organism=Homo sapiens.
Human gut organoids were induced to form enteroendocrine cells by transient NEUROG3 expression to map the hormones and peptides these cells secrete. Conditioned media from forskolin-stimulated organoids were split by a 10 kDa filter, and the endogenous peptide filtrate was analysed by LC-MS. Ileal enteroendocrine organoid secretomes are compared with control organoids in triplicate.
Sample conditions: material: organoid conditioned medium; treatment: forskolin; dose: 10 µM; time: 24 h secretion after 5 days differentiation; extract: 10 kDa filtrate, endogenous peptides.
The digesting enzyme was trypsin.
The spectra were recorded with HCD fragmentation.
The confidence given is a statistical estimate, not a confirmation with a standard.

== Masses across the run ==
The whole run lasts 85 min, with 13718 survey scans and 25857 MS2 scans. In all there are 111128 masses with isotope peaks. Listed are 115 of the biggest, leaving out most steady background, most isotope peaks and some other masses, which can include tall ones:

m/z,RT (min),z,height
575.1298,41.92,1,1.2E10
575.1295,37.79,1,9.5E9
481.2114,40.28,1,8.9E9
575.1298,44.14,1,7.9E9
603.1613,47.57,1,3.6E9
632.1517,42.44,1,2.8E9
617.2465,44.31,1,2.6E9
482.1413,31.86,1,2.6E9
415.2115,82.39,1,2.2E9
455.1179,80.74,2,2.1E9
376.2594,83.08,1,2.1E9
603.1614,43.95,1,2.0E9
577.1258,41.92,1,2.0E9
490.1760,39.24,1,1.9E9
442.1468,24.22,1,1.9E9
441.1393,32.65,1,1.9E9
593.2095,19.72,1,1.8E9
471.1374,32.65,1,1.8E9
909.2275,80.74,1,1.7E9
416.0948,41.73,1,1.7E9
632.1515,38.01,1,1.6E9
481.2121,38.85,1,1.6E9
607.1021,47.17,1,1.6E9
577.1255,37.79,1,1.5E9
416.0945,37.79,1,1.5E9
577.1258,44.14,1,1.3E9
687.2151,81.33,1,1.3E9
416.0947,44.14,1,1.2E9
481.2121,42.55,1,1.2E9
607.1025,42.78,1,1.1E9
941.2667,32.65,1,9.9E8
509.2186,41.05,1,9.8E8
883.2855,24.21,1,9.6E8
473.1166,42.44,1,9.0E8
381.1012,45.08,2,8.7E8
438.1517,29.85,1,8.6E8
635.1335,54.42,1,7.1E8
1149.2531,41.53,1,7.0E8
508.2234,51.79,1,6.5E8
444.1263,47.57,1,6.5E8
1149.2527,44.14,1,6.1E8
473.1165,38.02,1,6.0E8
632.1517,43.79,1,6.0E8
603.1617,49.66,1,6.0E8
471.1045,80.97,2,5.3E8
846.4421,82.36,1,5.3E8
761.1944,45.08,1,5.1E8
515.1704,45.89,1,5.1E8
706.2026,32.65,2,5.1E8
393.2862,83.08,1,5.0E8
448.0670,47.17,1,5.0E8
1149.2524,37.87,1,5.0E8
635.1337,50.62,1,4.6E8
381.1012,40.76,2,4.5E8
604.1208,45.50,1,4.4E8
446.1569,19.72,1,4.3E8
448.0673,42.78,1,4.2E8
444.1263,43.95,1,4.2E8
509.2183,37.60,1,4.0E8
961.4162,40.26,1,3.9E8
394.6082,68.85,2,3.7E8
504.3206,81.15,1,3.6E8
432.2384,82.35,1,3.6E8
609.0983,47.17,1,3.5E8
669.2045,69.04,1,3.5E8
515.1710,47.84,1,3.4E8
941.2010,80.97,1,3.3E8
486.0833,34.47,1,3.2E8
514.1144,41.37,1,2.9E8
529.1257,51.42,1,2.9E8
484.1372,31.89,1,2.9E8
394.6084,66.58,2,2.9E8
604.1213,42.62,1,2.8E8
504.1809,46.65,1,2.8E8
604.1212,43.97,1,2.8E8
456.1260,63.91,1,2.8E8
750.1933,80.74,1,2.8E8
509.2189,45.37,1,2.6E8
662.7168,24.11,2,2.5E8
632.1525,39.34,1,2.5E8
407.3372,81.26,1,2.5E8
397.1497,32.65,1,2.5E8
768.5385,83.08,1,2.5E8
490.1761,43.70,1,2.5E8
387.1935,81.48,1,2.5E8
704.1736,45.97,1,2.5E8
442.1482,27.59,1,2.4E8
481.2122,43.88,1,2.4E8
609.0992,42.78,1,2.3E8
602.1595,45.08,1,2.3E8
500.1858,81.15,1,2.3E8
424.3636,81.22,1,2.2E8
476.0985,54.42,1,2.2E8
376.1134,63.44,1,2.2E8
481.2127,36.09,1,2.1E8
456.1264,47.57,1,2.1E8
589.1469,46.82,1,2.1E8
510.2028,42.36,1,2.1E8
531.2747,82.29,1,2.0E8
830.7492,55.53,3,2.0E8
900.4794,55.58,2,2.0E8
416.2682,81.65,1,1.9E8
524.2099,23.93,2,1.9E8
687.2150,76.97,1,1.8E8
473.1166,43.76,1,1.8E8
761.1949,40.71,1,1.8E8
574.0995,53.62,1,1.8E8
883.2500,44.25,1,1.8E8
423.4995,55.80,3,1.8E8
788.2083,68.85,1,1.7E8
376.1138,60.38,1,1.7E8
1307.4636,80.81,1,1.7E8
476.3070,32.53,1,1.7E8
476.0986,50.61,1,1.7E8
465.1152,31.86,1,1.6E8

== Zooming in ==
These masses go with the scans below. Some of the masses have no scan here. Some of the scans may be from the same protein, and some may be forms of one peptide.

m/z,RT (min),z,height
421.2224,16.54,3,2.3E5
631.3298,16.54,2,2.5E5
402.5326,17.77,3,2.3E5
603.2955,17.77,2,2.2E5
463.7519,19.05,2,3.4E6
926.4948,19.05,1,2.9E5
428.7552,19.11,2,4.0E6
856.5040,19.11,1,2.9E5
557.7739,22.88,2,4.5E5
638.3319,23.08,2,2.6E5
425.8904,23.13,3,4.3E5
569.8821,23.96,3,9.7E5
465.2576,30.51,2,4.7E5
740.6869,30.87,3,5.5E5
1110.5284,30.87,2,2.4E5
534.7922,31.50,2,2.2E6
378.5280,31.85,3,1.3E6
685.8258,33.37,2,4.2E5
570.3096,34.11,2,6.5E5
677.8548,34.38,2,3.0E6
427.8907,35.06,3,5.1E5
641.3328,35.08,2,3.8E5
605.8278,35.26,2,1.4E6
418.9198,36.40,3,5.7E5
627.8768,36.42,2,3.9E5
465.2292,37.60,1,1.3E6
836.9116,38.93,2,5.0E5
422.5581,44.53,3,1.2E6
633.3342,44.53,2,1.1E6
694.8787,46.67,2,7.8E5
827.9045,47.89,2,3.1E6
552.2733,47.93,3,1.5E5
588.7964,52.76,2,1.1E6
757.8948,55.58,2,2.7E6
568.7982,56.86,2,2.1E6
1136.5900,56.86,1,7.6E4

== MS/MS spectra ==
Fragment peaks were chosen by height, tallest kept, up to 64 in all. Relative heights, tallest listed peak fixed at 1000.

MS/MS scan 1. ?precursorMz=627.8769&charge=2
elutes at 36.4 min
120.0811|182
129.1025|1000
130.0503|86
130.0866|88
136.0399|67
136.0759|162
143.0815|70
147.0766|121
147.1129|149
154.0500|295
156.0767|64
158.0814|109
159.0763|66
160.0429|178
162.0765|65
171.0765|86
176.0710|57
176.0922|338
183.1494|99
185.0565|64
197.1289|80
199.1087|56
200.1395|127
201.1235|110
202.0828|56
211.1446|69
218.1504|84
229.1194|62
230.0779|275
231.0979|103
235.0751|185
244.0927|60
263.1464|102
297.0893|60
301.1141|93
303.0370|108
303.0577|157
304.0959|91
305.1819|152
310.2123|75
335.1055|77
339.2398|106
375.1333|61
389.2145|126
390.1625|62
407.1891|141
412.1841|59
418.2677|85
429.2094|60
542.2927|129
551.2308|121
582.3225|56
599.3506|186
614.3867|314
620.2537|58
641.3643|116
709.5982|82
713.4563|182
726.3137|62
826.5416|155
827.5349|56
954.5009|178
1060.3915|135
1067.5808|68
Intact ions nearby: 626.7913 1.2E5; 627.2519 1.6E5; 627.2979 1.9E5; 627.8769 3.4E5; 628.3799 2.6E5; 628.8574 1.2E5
Possible sequences: {"DNAKLVPVLSAK": "near certain"}
Annotation: 129.1025 = y1-H2O | 130.0866 = y1-NH3 | 147.1129 = y1 | 200.1395 = y2-H2O | 201.1235 = y2-NH3 | 202.0828 = a2 | 218.1504 = y2 | 230.0779 = b2 | 301.1141 = b3 | 305.1819 = y3 | 310.2123 = internal LVP | 412.1841 = b4-NH3 | 418.2677 = y4 | 429.2094 = b4 | 542.2927 = b5 | 614.3867 = y6 | 641.3643 = b6 | 713.4563 = y7 | 826.5416 = y8

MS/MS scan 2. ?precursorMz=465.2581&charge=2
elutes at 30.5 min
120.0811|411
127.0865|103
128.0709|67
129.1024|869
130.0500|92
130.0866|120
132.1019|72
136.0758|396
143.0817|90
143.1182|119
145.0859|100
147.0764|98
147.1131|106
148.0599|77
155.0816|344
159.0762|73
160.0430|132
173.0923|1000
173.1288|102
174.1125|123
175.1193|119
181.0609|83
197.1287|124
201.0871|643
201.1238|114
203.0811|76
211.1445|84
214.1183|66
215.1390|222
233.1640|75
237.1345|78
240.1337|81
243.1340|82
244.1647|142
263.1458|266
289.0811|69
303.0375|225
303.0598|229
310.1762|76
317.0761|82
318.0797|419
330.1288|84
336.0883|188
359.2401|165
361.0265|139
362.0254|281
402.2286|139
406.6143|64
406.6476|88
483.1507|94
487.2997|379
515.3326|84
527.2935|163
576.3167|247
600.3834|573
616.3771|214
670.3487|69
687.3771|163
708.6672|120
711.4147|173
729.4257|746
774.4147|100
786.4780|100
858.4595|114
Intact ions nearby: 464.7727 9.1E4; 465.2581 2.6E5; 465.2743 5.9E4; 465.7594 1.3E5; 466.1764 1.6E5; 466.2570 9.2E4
Possible sequences: {"AEELRAQL": "near certain"}
Annotation: 132.1019 = y1 | 173.0923 = a2 | 201.0871 = b2 | 243.1340 = y2-NH3 | 330.1288 = b3 | 487.2997 = y4 | 600.3834 = y5 | 670.3487 = b6 | 711.4147 = y6-H2O | 729.4257 = y6

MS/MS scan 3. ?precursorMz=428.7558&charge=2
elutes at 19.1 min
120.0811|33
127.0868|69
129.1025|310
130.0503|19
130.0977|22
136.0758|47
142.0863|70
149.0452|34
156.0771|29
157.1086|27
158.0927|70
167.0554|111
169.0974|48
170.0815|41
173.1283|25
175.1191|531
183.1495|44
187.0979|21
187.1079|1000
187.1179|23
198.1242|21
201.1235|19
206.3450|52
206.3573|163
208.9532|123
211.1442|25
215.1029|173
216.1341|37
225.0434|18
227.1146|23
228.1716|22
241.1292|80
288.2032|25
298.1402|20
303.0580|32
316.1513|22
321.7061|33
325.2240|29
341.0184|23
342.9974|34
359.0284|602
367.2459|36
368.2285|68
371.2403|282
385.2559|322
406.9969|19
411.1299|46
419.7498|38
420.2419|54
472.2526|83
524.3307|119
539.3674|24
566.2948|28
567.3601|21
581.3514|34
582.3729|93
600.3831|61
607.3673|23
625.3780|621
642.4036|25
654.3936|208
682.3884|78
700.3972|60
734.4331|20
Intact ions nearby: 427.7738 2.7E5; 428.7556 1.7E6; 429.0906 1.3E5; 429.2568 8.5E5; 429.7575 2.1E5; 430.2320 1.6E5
Possible sequences: {"DVTRPLR": "near certain"}
Annotation: 157.1086 = y1-H2O | 158.0927 = y1-NH3 | 173.1283 = internal VT-CO | 175.1191 = y1 | 183.1495 = internal PL-CO | 187.1079 = a2 | 201.1235 = internal VT | 211.1442 = internal PL | 215.1029 = b2 | 288.2032 = y2 | 298.1402 = b3-H2O | 316.1513 = b3 | 321.7061 = y5^2 | 367.2459 = y3-H2O | 368.2285 = y3-NH3 | 371.2403 = y6^2 | 385.2559 = y3 | 419.7498 = precursor-H2O^2 | 420.2419 = precursor-NH3^2 | 472.2526 = b4 | 524.3307 = y4-NH3 | 625.3780 = y5-NH3 | 642.4036 = y5 | 654.3936 = a6 | 682.3884 = b6

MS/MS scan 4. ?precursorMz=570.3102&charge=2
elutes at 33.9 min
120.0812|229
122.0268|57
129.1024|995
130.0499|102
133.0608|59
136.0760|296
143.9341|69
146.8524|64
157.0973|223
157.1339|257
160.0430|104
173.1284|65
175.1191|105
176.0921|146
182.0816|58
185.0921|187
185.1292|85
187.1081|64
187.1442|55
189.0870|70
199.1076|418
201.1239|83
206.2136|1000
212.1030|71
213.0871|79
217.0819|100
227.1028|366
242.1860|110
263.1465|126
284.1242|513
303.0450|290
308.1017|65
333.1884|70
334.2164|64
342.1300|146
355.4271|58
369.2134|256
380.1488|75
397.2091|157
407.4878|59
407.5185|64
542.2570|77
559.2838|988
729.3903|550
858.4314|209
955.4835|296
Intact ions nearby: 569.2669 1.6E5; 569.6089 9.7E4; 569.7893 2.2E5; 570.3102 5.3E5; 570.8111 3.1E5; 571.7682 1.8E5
Possible sequences: {"ALPEGLPEASR": "near certain"}
Annotation: 157.1339 = a2 | 175.1191 = y1 | 185.1292 = b2 | 284.1242 = internal PEG | 333.1884 = y3 | 397.2091 = internal LPEG | 542.2570 = y5-NH3 | 559.2838 = y5 | 729.3903 = y7 | 858.4314 = y8 | 955.4835 = y9

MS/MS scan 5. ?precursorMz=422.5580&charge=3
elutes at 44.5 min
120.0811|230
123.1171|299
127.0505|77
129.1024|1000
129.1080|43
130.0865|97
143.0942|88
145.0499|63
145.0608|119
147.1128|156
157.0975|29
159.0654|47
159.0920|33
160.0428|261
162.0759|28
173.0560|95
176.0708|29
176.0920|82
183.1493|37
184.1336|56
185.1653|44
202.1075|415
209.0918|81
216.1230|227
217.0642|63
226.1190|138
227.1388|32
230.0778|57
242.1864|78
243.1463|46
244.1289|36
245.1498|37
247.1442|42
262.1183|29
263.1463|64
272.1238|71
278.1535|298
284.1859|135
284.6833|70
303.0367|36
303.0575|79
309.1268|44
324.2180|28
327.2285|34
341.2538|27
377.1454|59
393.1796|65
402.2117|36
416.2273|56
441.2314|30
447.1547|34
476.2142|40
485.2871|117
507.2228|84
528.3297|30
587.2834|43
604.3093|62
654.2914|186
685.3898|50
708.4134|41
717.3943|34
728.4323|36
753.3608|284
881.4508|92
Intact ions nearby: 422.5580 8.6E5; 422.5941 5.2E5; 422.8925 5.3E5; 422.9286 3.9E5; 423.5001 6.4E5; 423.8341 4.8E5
Possible sequences: {"DGVIKVFNDMK": "near certain"}
Annotation: 120.0811 = imm(F) | 129.1024 = y1-H2O | 130.0865 = y1-NH3 | 145.0608 = a2 | 147.1128 = y1 | 173.0560 = b2 | 244.1289 = a3 | 272.1238 = b3 | 278.1535 = y2 | 341.2538 = internal VIK | 377.1454 = internal FND | 393.1796 = y3 | 441.2314 = y7^2 | 476.2142 = internal VFND | 507.2228 = y4 | 654.2914 = y5 | 753.3608 = y6 | 881.4508 = y7

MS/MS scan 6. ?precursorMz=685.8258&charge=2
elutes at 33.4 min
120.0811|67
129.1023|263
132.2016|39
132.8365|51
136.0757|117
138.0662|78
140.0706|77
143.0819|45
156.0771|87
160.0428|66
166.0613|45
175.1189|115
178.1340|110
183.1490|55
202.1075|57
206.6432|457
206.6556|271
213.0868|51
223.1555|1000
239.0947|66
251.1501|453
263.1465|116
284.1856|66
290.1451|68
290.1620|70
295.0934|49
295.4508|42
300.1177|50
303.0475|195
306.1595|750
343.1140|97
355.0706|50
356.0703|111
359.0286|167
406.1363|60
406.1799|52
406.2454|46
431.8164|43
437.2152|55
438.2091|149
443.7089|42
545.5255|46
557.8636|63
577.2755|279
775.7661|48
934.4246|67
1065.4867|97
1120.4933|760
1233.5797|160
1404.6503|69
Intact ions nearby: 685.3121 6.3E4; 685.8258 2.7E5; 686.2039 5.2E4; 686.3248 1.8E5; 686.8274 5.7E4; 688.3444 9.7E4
Possible sequences: {"HIGEEIDGVDMR": "near certain"}
Annotation: 175.1189 = y1 | 223.1555 = a2 | 251.1501 = b2 | 290.1620 = b3-H2O | 306.1595 = y2 | 437.2152 = b4 | 577.2755 = y5 | 934.4246 = y8 | 1065.4867 = b10 | 1120.4933 = y10 | 1233.5797 = y11

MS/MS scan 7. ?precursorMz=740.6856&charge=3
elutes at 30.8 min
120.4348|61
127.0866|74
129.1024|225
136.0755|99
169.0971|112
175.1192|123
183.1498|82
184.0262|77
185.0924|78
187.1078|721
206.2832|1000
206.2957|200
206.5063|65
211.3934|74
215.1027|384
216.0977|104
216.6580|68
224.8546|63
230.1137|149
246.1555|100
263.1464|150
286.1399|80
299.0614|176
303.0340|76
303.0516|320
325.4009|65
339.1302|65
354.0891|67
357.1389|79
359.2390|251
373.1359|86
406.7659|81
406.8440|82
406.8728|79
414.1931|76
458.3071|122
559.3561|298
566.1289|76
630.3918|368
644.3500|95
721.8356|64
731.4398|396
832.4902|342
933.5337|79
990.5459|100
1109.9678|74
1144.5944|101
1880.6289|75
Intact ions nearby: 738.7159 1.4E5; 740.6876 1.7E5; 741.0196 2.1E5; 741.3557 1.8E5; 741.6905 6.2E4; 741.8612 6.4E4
Possible sequences: {"DVANNTNEEAGDGTTTATVLAR": "near certain"}
Annotation: 175.1192 = y1 | 187.1078 = a2 | 215.1027 = b2 | 216.0977 = internal NT | 246.1555 = y2 | 286.1399 = b3 | 359.2390 = y3 | 373.1359 = internal NEE | 458.3071 = y4 | 559.3561 = y5 | 630.3918 = y6 | 731.4398 = y7 | 832.4902 = y8 | 933.5337 = y9 | 990.5459 = y10 | 1144.5944 = y12-H2O

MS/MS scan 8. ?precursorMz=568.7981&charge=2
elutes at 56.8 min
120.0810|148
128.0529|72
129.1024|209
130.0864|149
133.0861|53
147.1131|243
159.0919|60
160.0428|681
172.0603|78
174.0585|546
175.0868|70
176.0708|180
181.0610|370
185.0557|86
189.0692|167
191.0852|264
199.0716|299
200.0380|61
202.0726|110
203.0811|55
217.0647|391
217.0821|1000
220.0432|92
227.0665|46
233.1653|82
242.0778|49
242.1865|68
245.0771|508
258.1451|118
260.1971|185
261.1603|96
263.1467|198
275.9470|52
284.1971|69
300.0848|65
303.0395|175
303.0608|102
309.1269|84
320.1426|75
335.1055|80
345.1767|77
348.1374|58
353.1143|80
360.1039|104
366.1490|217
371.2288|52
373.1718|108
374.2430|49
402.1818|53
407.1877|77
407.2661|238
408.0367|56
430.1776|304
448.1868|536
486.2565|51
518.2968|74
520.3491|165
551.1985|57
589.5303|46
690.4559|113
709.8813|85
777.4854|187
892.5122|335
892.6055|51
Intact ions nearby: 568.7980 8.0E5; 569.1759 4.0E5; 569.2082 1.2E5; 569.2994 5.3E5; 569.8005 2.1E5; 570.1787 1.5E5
Possible sequences: {"DEDSGLLFLK": "near certain"}
Annotation: 120.0810 = imm(F) | 129.1024 = y1-H2O | 130.0864 = y1-NH3 | 147.1131 = y1 | 217.0821 = a2 | 227.0665 = b2-H2O | 242.1865 = y2-H2O | 245.0771 = b2 | 258.1451 = internal SGL | 260.1971 = y2 | 284.1971 = internal GLL | 360.1039 = b3 | 371.2288 = internal SGLL | 373.1718 = internal DSGL | 374.2430 = internal LLF | 407.2661 = y3 | 520.3491 = y4 | 690.4559 = y6 | 777.4854 = y7 | 892.5122 = y8

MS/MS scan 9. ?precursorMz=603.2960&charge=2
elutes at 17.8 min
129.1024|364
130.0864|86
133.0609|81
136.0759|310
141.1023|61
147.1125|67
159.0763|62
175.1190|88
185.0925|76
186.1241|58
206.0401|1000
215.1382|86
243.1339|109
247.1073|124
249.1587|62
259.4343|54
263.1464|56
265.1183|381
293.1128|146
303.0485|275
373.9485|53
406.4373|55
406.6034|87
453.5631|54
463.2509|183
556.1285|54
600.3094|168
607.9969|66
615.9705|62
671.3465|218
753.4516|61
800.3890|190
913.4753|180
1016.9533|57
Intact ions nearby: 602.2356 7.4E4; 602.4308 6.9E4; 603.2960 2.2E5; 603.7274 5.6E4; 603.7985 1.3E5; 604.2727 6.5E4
Possible sequences: {"EYIEAHGTGTK": "near certain"}
Annotation: 129.1024 = y1-H2O | 130.0864 = y1-NH3 | 136.0759 = imm(Y) | 147.1125 = y1 | 265.1183 = a2 | 293.1128 = b2 | 463.2509 = y5 | 600.3094 = y6 | 671.3465 = y7 | 800.3890 = y8 | 913.4753 = y9

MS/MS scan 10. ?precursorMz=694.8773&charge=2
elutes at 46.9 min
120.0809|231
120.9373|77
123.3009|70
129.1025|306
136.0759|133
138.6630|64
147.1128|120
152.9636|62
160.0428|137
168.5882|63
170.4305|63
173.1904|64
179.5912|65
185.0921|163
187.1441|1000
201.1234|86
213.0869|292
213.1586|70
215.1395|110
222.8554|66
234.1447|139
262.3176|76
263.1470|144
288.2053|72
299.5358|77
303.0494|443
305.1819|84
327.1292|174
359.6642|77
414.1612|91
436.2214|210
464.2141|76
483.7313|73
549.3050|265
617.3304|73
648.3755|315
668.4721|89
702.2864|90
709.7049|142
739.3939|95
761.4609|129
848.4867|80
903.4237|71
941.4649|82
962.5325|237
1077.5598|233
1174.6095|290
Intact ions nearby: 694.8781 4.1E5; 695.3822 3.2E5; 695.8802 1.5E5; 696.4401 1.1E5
Possible sequences: {"TIPDNSIVLMASK": "near certain"}
Annotation: 129.1025 = y1-H2O | 147.1128 = y1 | 185.0921 = internal PD-CO | 187.1441 = a2 | 201.1234 = internal SI | 213.0869 = internal PD | 213.1586 = internal IV | 215.1395 = b2 | 234.1447 = y2 | 305.1819 = y3 | 327.1292 = internal PDN | 414.1612 = internal PDNS | 436.2214 = y4 | 549.3050 = y5 | 648.3755 = y6 | 761.4609 = y7 | 848.4867 = y8 | 962.5325 = y9 | 1077.5598 = y10 | 1174.6095 = y11

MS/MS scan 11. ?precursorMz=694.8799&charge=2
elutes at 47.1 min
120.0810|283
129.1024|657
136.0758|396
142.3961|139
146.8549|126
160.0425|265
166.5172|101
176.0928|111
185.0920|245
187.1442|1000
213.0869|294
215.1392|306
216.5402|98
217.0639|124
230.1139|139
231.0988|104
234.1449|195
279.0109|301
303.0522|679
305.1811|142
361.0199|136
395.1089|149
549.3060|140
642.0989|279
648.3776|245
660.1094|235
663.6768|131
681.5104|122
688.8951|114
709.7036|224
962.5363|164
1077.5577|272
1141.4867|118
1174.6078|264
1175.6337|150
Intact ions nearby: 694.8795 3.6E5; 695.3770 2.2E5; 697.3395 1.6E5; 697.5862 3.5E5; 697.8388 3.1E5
The same precursor as scan 10 and at about the same time. The peaks in common include scan 10's b2, y2, y3, y5, y6, y9, y10 and y11.
Possible sequences: {"TIPDNSIVLMASK": "near certain"}
Annotation: 129.1024 = y1-H2O | 187.1442 = a2 | 215.1392 = b2 | 234.1449 = y2 | 305.1811 = y3 | 549.3060 = y5 | 648.3776 = y6 | 962.5363 = y9 | 1077.5577 = y10 | 1174.6078 = y11

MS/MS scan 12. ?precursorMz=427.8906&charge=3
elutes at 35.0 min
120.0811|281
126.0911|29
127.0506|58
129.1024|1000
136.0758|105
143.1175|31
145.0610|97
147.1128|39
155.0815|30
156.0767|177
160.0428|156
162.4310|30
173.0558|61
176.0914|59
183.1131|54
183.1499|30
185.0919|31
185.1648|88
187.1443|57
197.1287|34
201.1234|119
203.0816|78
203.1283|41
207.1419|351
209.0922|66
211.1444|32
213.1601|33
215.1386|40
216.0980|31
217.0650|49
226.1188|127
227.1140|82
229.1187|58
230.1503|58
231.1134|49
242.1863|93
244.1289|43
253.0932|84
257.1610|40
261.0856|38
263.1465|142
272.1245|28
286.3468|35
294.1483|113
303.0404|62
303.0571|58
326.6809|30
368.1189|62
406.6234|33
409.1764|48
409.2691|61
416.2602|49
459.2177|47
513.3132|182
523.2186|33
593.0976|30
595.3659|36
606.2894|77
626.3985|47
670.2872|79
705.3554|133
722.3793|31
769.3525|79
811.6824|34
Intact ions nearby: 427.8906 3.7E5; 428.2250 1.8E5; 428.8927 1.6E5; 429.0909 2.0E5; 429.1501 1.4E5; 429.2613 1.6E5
Compared with scan 5, the neutral mass is about 16.00 Da heavier. Shared peaks include scan 5's b2, b3 and y1. Moved by the same mass: that scan's y2 to 294.1483, y3 to 409.1764, y4 to 523.2186, y5 to 670.2872, y6 to 769.3525.
Possible sequences: {"DGVIKVFNDM(+15.99)K": "very likely"}
Annotation: 120.0811 = imm(F) | 129.1024 = y1-H2O | 145.0610 = a2 | 147.1128 = y1 | 173.0558 = b2 | 230.1503 = y2-CH4SO | 244.1289 = a3 | 272.1245 = b3 | 294.1483 = y2 | 409.1764 = y3 | 459.2177 = y4-CH4SO | 523.2186 = y4 | 606.2894 = y5-CH4SO | 670.2872 = y5 | 705.3554 = y6-CH4SO | 769.3525 = y6

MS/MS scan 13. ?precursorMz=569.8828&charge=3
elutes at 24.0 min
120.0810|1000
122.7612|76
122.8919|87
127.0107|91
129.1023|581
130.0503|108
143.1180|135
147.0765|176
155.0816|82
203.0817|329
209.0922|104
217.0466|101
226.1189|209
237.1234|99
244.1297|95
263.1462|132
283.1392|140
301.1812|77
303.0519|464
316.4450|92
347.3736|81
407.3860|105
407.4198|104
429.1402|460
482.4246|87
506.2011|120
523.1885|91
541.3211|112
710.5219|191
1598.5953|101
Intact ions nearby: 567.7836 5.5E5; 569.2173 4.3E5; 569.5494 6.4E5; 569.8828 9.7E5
Possible sequences: not identified

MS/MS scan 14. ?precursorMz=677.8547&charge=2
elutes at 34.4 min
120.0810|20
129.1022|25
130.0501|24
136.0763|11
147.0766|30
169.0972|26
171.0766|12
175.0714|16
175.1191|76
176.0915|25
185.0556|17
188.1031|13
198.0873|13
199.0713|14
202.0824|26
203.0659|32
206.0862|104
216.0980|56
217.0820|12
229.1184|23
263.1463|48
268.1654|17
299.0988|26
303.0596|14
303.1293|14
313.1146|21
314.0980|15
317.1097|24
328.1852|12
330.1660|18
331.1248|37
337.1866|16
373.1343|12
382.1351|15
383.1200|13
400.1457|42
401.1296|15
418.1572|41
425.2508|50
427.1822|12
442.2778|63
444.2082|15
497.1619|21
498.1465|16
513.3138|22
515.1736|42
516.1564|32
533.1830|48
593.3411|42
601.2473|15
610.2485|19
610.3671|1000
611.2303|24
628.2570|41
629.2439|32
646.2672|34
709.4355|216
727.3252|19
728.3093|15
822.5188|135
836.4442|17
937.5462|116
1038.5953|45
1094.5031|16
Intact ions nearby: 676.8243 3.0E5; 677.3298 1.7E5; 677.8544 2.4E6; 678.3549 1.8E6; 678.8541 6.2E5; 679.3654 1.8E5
Possible sequences: {"DSNTDLVPAPAVR": "near certain"}
Annotation: 169.0972 = internal PA | 175.0714 = a2 | 175.1191 = y1 | 185.0556 = b2-H2O | 188.1031 = internal NT-CO | 198.0873 = internal NT-H2O | 199.0713 = internal TD-H2O | 202.0824 = internal SN | 203.0659 = b2 | 216.0980 = internal NT | 217.0820 = internal TD | 229.1184 = internal DL | 268.1654 = internal VPA | 299.0988 = b3-H2O | 303.1293 = internal SNT | 313.1146 = internal NTD-H2O | 317.1097 = b3 | 328.1852 = internal DLV | 330.1660 = internal TDL | 331.1248 = internal NTD | 337.1866 = internal PAPA | 400.1457 = b4-H2O | 401.1296 = b4-NH3 | 418.1572 = b4 | 425.2508 = y4-NH3 | 442.2778 = y4 | 444.2082 = internal NTDL | 513.3138 = y5 | 515.1736 = b5-H2O | 516.1564 = b5-NH3 | 533.1830 = b5 | 593.3411 = y6-NH3 | 610.3671 = y6 | 628.2570 = b6-H2O | 629.2439 = b6-NH3 | 646.2672 = b6 | 709.4355 = y7 | 727.3252 = b7-H2O | 728.3093 = b7-NH3 | 822.5188 = y8 | 937.5462 = y9 | 1038.5953 = y10

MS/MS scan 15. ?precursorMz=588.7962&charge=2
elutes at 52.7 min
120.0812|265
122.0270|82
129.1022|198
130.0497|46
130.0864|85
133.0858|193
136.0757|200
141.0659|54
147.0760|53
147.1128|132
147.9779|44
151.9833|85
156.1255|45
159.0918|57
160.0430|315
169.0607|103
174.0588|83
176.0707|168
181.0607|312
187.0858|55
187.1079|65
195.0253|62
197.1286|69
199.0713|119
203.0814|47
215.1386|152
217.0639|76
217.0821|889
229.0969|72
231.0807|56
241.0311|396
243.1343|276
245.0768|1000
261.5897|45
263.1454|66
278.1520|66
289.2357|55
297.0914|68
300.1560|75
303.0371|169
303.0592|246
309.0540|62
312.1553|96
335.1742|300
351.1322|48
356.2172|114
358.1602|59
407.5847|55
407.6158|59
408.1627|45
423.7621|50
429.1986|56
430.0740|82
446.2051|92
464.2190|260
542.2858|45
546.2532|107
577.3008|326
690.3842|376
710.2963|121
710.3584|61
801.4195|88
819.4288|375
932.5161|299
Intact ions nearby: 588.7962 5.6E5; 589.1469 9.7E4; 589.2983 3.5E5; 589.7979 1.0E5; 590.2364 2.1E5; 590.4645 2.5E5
Possible sequences: {"DELEIIEGMK": "near certain"}
Annotation: 129.1022 = y1-H2O | 130.0864 = y1-NH3 | 147.1128 = y1 | 215.1386 = internal EL-CO | 217.0821 = a2 | 243.1343 = internal EL | 245.0768 = b2 | 278.1520 = y2 | 300.1560 = internal IEG | 335.1742 = y3 | 356.2172 = internal LEI | 358.1602 = b3 | 446.2051 = y4-H2O | 464.2190 = y4 | 577.3008 = y5 | 690.3842 = y6 | 801.4195 = y7-H2O | 819.4288 = y7 | 932.5161 = y8

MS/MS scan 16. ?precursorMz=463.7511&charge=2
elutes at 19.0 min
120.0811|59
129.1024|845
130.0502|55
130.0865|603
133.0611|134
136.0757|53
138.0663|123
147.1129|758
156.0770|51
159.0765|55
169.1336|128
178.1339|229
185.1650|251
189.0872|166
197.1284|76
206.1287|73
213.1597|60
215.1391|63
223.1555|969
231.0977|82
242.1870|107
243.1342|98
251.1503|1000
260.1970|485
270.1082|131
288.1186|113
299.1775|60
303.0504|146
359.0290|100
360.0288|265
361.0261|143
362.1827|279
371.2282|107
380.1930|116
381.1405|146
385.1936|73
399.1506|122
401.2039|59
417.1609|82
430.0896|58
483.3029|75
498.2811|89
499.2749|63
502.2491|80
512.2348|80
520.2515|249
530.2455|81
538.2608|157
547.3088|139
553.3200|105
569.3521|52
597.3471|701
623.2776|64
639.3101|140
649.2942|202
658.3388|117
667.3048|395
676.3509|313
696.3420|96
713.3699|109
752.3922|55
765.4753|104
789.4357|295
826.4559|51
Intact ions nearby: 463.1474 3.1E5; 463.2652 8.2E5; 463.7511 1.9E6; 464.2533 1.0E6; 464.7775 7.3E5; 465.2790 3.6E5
Possible sequences: {"HLEGTELK": "near certain"}
Annotation: 129.1024 = y1-H2O | 130.0865 = y1-NH3 | 147.1129 = y1 | 159.0765 = internal GT | 215.1391 = internal LE-CO | 223.1555 = a2 | 231.0977 = internal TE | 242.1870 = y2-H2O | 243.1342 = internal LE | 251.1503 = b2 | 260.1970 = y2 | 270.1082 = internal EGT-H2O | 288.1186 = internal EGT | 362.1827 = b3-H2O | 371.2282 = y3-H2O | 380.1930 = b3 | 401.2039 = internal LEGT | 417.1609 = internal EGTE | 520.2515 = b5-H2O | 538.2608 = b5 | 547.3088 = y5 | 639.3101 = a6 | 649.2942 = b6-H2O | 658.3388 = y6-H2O | 667.3048 = b6 | 676.3509 = y6 | 789.4357 = y7

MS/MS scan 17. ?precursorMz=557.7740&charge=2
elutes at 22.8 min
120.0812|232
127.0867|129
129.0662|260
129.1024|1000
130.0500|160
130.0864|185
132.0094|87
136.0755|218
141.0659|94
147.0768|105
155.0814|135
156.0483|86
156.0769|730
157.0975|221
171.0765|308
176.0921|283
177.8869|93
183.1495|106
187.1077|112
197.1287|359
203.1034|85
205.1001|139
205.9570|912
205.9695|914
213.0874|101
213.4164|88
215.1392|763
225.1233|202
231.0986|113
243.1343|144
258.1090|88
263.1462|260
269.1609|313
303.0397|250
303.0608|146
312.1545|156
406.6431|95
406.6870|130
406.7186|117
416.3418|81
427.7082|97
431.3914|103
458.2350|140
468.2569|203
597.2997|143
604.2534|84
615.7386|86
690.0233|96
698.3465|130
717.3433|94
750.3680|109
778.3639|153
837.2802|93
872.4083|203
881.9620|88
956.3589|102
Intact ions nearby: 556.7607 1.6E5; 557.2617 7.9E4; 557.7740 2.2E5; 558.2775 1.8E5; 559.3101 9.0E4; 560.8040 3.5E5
Possible sequences: {"ELSSTEAQLH": "near certain"}
Annotation: 156.0769 = y1 | 215.1392 = a2 | 225.1233 = b2-H2O | 243.1343 = b2 | 269.1609 = y2 | 312.1545 = b3-H2O | 427.7082 = y8-H2O^2 | 468.2569 = y4 | 597.2997 = y5 | 698.3465 = y6 | 872.4083 = y8

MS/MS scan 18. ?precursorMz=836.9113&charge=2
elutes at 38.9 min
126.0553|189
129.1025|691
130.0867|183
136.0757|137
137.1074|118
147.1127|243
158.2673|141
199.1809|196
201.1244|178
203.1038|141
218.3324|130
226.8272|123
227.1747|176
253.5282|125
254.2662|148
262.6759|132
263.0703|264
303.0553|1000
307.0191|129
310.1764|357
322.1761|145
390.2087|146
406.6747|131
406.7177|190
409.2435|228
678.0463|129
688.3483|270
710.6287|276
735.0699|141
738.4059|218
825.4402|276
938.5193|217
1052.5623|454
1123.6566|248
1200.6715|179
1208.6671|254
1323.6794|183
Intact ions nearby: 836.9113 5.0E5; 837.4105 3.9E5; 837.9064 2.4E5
Possible sequences: {"TTM(+15.99)DGVNLSTEVVYK": "near certain"}
Annotation: 129.1025 = y1-H2O | 130.0867 = y1-NH3 | 136.0757 = imm(Y) | 147.1127 = y1 | 203.1038 = b2 | 310.1764 = y2 | 409.2435 = y3 | 738.4059 = y6 | 825.4402 = y7 | 938.5193 = y8 | 1052.5623 = y9 | 1208.6671 = y11 | 1323.6794 = y12

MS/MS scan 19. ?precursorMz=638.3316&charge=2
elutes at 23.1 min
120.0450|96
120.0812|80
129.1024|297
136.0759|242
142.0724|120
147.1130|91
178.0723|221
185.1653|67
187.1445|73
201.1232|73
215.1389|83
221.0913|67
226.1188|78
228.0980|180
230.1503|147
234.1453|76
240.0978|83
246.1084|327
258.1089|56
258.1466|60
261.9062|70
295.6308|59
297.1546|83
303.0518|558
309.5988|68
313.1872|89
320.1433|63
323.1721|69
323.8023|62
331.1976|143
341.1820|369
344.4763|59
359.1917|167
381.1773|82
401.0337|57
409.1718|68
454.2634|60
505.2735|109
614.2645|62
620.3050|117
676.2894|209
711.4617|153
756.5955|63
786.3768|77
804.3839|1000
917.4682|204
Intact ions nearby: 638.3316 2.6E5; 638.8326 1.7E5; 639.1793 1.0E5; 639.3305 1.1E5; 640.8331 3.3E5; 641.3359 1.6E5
Possible sequences: {"SGTLLPSDRDSK": "near certain"}
Annotation: 129.1024 = y1-H2O | 147.1130 = y1 | 187.1445 = internal TL-CO | 215.1389 = internal TL | 228.0980 = b3-H2O | 234.1453 = y2 | 246.1084 = b3 | 331.1976 = a4 | 341.1820 = b4-H2O | 359.1917 = b4 | 454.2634 = b5-H2O | 505.2735 = y4 | 620.3050 = y5 | 786.3768 = y7-H2O | 804.3839 = y7 | 917.4682 = y8

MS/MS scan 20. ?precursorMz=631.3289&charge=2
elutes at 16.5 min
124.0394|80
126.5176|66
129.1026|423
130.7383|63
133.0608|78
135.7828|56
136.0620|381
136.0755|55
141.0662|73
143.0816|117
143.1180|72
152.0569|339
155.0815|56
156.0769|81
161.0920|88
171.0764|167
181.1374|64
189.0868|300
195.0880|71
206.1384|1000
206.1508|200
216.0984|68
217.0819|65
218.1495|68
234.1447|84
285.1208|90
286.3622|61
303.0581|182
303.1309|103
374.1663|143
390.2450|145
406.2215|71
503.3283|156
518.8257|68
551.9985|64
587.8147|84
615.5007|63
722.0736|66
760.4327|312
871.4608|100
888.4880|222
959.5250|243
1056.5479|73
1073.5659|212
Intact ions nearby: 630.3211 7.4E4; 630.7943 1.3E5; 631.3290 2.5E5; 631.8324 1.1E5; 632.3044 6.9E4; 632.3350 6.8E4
Possible sequences: {"STNAQQELRSK": "near certain"}
Annotation: 129.1026 = y1-H2O | 161.0920 = a2 | 171.0764 = b2-H2O | 189.0868 = b2 | 234.1447 = y2 | 285.1208 = b3-H2O | 303.1309 = b3 | 374.1663 = b4 | 390.2450 = y3 | 503.3283 = y4 | 587.8147 = y10^2 | 760.4327 = y6 | 871.4608 = y7-NH3 | 888.4880 = y7 | 959.5250 = y8 | 1056.5479 = y9-NH3 | 1073.5659 = y9

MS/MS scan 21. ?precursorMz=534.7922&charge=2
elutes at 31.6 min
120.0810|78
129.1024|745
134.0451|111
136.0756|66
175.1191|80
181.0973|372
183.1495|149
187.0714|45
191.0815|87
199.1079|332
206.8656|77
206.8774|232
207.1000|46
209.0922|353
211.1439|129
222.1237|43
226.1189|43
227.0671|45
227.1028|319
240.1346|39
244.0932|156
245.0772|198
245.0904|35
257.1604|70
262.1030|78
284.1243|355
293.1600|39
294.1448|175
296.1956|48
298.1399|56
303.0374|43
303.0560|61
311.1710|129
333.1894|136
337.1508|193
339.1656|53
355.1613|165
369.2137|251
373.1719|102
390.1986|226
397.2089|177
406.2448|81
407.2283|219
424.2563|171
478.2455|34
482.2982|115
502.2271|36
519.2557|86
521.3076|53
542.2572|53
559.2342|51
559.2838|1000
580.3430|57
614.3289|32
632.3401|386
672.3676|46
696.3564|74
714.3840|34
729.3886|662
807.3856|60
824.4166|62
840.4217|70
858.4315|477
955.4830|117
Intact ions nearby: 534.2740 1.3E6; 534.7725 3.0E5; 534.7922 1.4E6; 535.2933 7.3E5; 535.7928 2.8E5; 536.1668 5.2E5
Relative to scan 4, this peptide measures about 71.04 Da lighter. Shared peaks include scan 4's y1, y3, y5, y7, y8 and y9.
Possible sequences: {"LPEGLPEASR": "near certain"}
Annotation: 175.1191 = y1 | 183.1495 = a2 | 211.1439 = b2 | 284.1243 = internal PEG | 298.1399 = internal PEA | 333.1894 = y3 | 369.2137 = a4 | 397.2089 = b4 | 478.2455 = y9^2 | 542.2572 = y5-NH3 | 559.2838 = y5 | 672.3676 = y6 | 729.3886 = y7 | 840.4217 = y8-H2O | 858.4315 = y8 | 955.4830 = y9

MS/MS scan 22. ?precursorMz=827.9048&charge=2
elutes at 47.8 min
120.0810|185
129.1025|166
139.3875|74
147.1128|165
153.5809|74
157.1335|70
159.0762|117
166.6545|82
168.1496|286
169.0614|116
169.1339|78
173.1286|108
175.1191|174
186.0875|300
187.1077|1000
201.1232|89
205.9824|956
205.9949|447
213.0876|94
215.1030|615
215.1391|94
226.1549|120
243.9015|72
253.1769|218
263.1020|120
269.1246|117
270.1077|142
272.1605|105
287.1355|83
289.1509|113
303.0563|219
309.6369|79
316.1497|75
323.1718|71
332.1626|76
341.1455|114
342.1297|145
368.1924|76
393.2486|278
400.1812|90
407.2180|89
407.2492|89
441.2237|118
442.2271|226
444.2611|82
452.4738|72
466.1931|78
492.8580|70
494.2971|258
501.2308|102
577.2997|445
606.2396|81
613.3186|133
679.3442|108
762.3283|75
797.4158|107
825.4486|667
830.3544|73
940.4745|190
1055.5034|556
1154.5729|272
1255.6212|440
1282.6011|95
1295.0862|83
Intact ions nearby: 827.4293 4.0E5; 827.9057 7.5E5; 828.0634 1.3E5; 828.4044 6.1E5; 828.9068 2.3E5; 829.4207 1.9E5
Possible sequences: {"DVGQTVDDPYATFVK": "near certain"}
Annotation: 120.0810 = imm(F) | 129.1025 = y1-H2O | 147.1128 = y1 | 173.1286 = internal TV-CO | 186.0875 = internal GQ | 187.1077 = a2 | 201.1232 = internal TV | 213.0876 = internal DP | 215.1030 = b2 | 269.1246 = internal GQT-H2O | 287.1355 = internal GQT | 316.1497 = internal TVD | 332.1626 = internal PYA | 393.2486 = y3 | 400.1812 = b4 | 494.2971 = y4 | 501.2308 = b5 | 679.3442 = internal PYATFV | 825.4486 = y7 | 830.3544 = b8 | 940.4745 = y8 | 1055.5034 = y9 | 1154.5729 = y10 | 1255.6212 = y11

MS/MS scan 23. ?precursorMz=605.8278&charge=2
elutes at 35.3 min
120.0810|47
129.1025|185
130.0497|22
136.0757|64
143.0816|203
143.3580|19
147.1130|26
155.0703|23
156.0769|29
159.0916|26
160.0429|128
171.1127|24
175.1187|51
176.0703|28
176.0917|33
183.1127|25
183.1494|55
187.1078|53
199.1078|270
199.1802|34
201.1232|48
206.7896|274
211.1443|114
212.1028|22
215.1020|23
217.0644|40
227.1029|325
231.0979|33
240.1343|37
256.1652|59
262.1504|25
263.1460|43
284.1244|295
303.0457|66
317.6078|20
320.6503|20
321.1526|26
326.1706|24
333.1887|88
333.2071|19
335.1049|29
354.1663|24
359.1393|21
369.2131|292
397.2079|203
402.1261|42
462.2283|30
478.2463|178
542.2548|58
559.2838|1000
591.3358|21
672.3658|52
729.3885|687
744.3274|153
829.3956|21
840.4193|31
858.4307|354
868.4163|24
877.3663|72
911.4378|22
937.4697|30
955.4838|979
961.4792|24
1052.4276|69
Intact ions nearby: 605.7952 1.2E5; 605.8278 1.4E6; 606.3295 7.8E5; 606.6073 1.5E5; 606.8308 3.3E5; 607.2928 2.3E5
Against scan 4, the neutral mass is about 71.04 Da heavier. Shared peaks include that scan's y1, y3, y5, y7, y8 and y9. Moved by the same mass: scan 4's b2 to 256.1652 (b3 here).
Possible sequences: {"AALPEGLPEASR": "near certain"}
Annotation: 143.0816 = b2 | 171.1127 = internal GL | 175.1187 = y1 | 183.1494 = internal LP-CO | 199.1078 = internal PE-CO | 211.1443 = internal LP | 227.1029 = internal PE | 256.1652 = b3 | 262.1504 = y2 | 284.1244 = internal PEG | 333.1887 = y3 | 397.2079 = internal LPEG | 462.2283 = y4 | 478.2463 = y9^2 | 542.2548 = y5-NH3 | 559.2838 = y5 | 672.3658 = y6 | 729.3885 = y7 | 840.4193 = y8-H2O | 858.4307 = y8 | 937.4697 = y9-H2O | 955.4838 = y9

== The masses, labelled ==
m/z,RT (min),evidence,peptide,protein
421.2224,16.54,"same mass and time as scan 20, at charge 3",STNAQQELRSK,MYH14
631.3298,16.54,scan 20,STNAQQELRSK,MYH14
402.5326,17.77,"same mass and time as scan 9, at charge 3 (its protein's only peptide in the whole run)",EYIEAHGTGTK,FASN (rests on one peptide)
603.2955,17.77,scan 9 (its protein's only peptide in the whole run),EYIEAHGTGTK,FASN (rests on one peptide)
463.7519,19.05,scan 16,HLEGTELK,CEMIP
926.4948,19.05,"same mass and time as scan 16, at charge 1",HLEGTELK,CEMIP
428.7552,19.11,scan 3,DVTRPLR,GDF15
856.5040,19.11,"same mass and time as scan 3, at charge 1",DVTRPLR,GDF15
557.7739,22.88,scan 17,ELSSTEAQLH,MYH14
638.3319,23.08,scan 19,SGTLLPSDRDSK,CEMIP
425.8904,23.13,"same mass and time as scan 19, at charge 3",SGTLLPSDRDSK,CEMIP
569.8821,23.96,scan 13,unknown,-
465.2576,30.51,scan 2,AEELRAQL,MYH14
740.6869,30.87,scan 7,DVANNTNEEAGDGTTTATVLAR,HSPD1
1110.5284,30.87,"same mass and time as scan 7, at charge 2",DVANNTNEEAGDGTTTATVLAR,HSPD1
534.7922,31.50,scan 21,LPEGLPEASR,GDF15
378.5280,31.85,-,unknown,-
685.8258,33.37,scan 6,HIGEEIDGVDMR,CEMIP
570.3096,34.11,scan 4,ALPEGLPEASR,GDF15
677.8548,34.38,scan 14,DSNTDLVPAPAVR,GDF15
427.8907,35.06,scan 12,DGVIKVFNDM(+15.99)K,CFL1
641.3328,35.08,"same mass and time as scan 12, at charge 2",DGVIKVFNDM(+15.99)K,CFL1
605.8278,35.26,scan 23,AALPEGLPEASR,GDF15
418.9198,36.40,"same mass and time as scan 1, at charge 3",DNAKLVPVLSAK,TALDO1
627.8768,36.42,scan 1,DNAKLVPVLSAK,TALDO1
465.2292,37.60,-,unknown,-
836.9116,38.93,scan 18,TTM(+15.99)DGVNLSTEVVYK,CEMIP
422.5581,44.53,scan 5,DGVIKVFNDMK,CFL1
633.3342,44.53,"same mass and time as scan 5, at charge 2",DGVIKVFNDMK,CFL1
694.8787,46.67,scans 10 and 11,TIPDNSIVLMASK,CEMIP
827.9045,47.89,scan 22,DVGQTVDDPYATFVK,CFL1
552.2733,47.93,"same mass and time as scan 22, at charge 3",DVGQTVDDPYATFVK,CFL1
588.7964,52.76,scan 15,DELEIIEGMK,HSPD1
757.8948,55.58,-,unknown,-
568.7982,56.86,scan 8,DEDSGLLFLK,CEMIP
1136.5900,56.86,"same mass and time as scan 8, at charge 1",DEDSGLLFLK,CEMIP

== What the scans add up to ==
- Scans 2, 17 and 20: 3 peptides of Myosin-14 (MYH14, Q7Z406). These scans cover residues 1095-1102, 1178-1188 and 1326-1335 of its 1995 residues.
- Scans 3, 4, 14, 21 and 23: 5 peptides of Growth/differentiation factor 15 (GDF15, Q99988). These scans cover residues 75-87, 108-119 and 136-142 of its 308 residues.
- Scans 5, 12 and 22: 2 peptides of Cofilin-1 (CFL1, P23528). These scans cover residues 9-19 and 59-73 of its 166 residues.
- Scans 6, 8, 10, 11, 16, 18 and 19: 6 peptides of Cell migration-inducing and hyaluronan-binding protein (CEMIP, Q8WUJ3). These scans cover residues 364-378, 477-488, 538-545, 635-646, 1132-1141 and 1282-1294 of its 1361 residues.
- Scans 7 and 15: 2 peptides of 60 kDa heat shock protein, mitochondrial (HSPD1, P10809). These scans cover residues 100-121 and 209-218 of its 573 residues.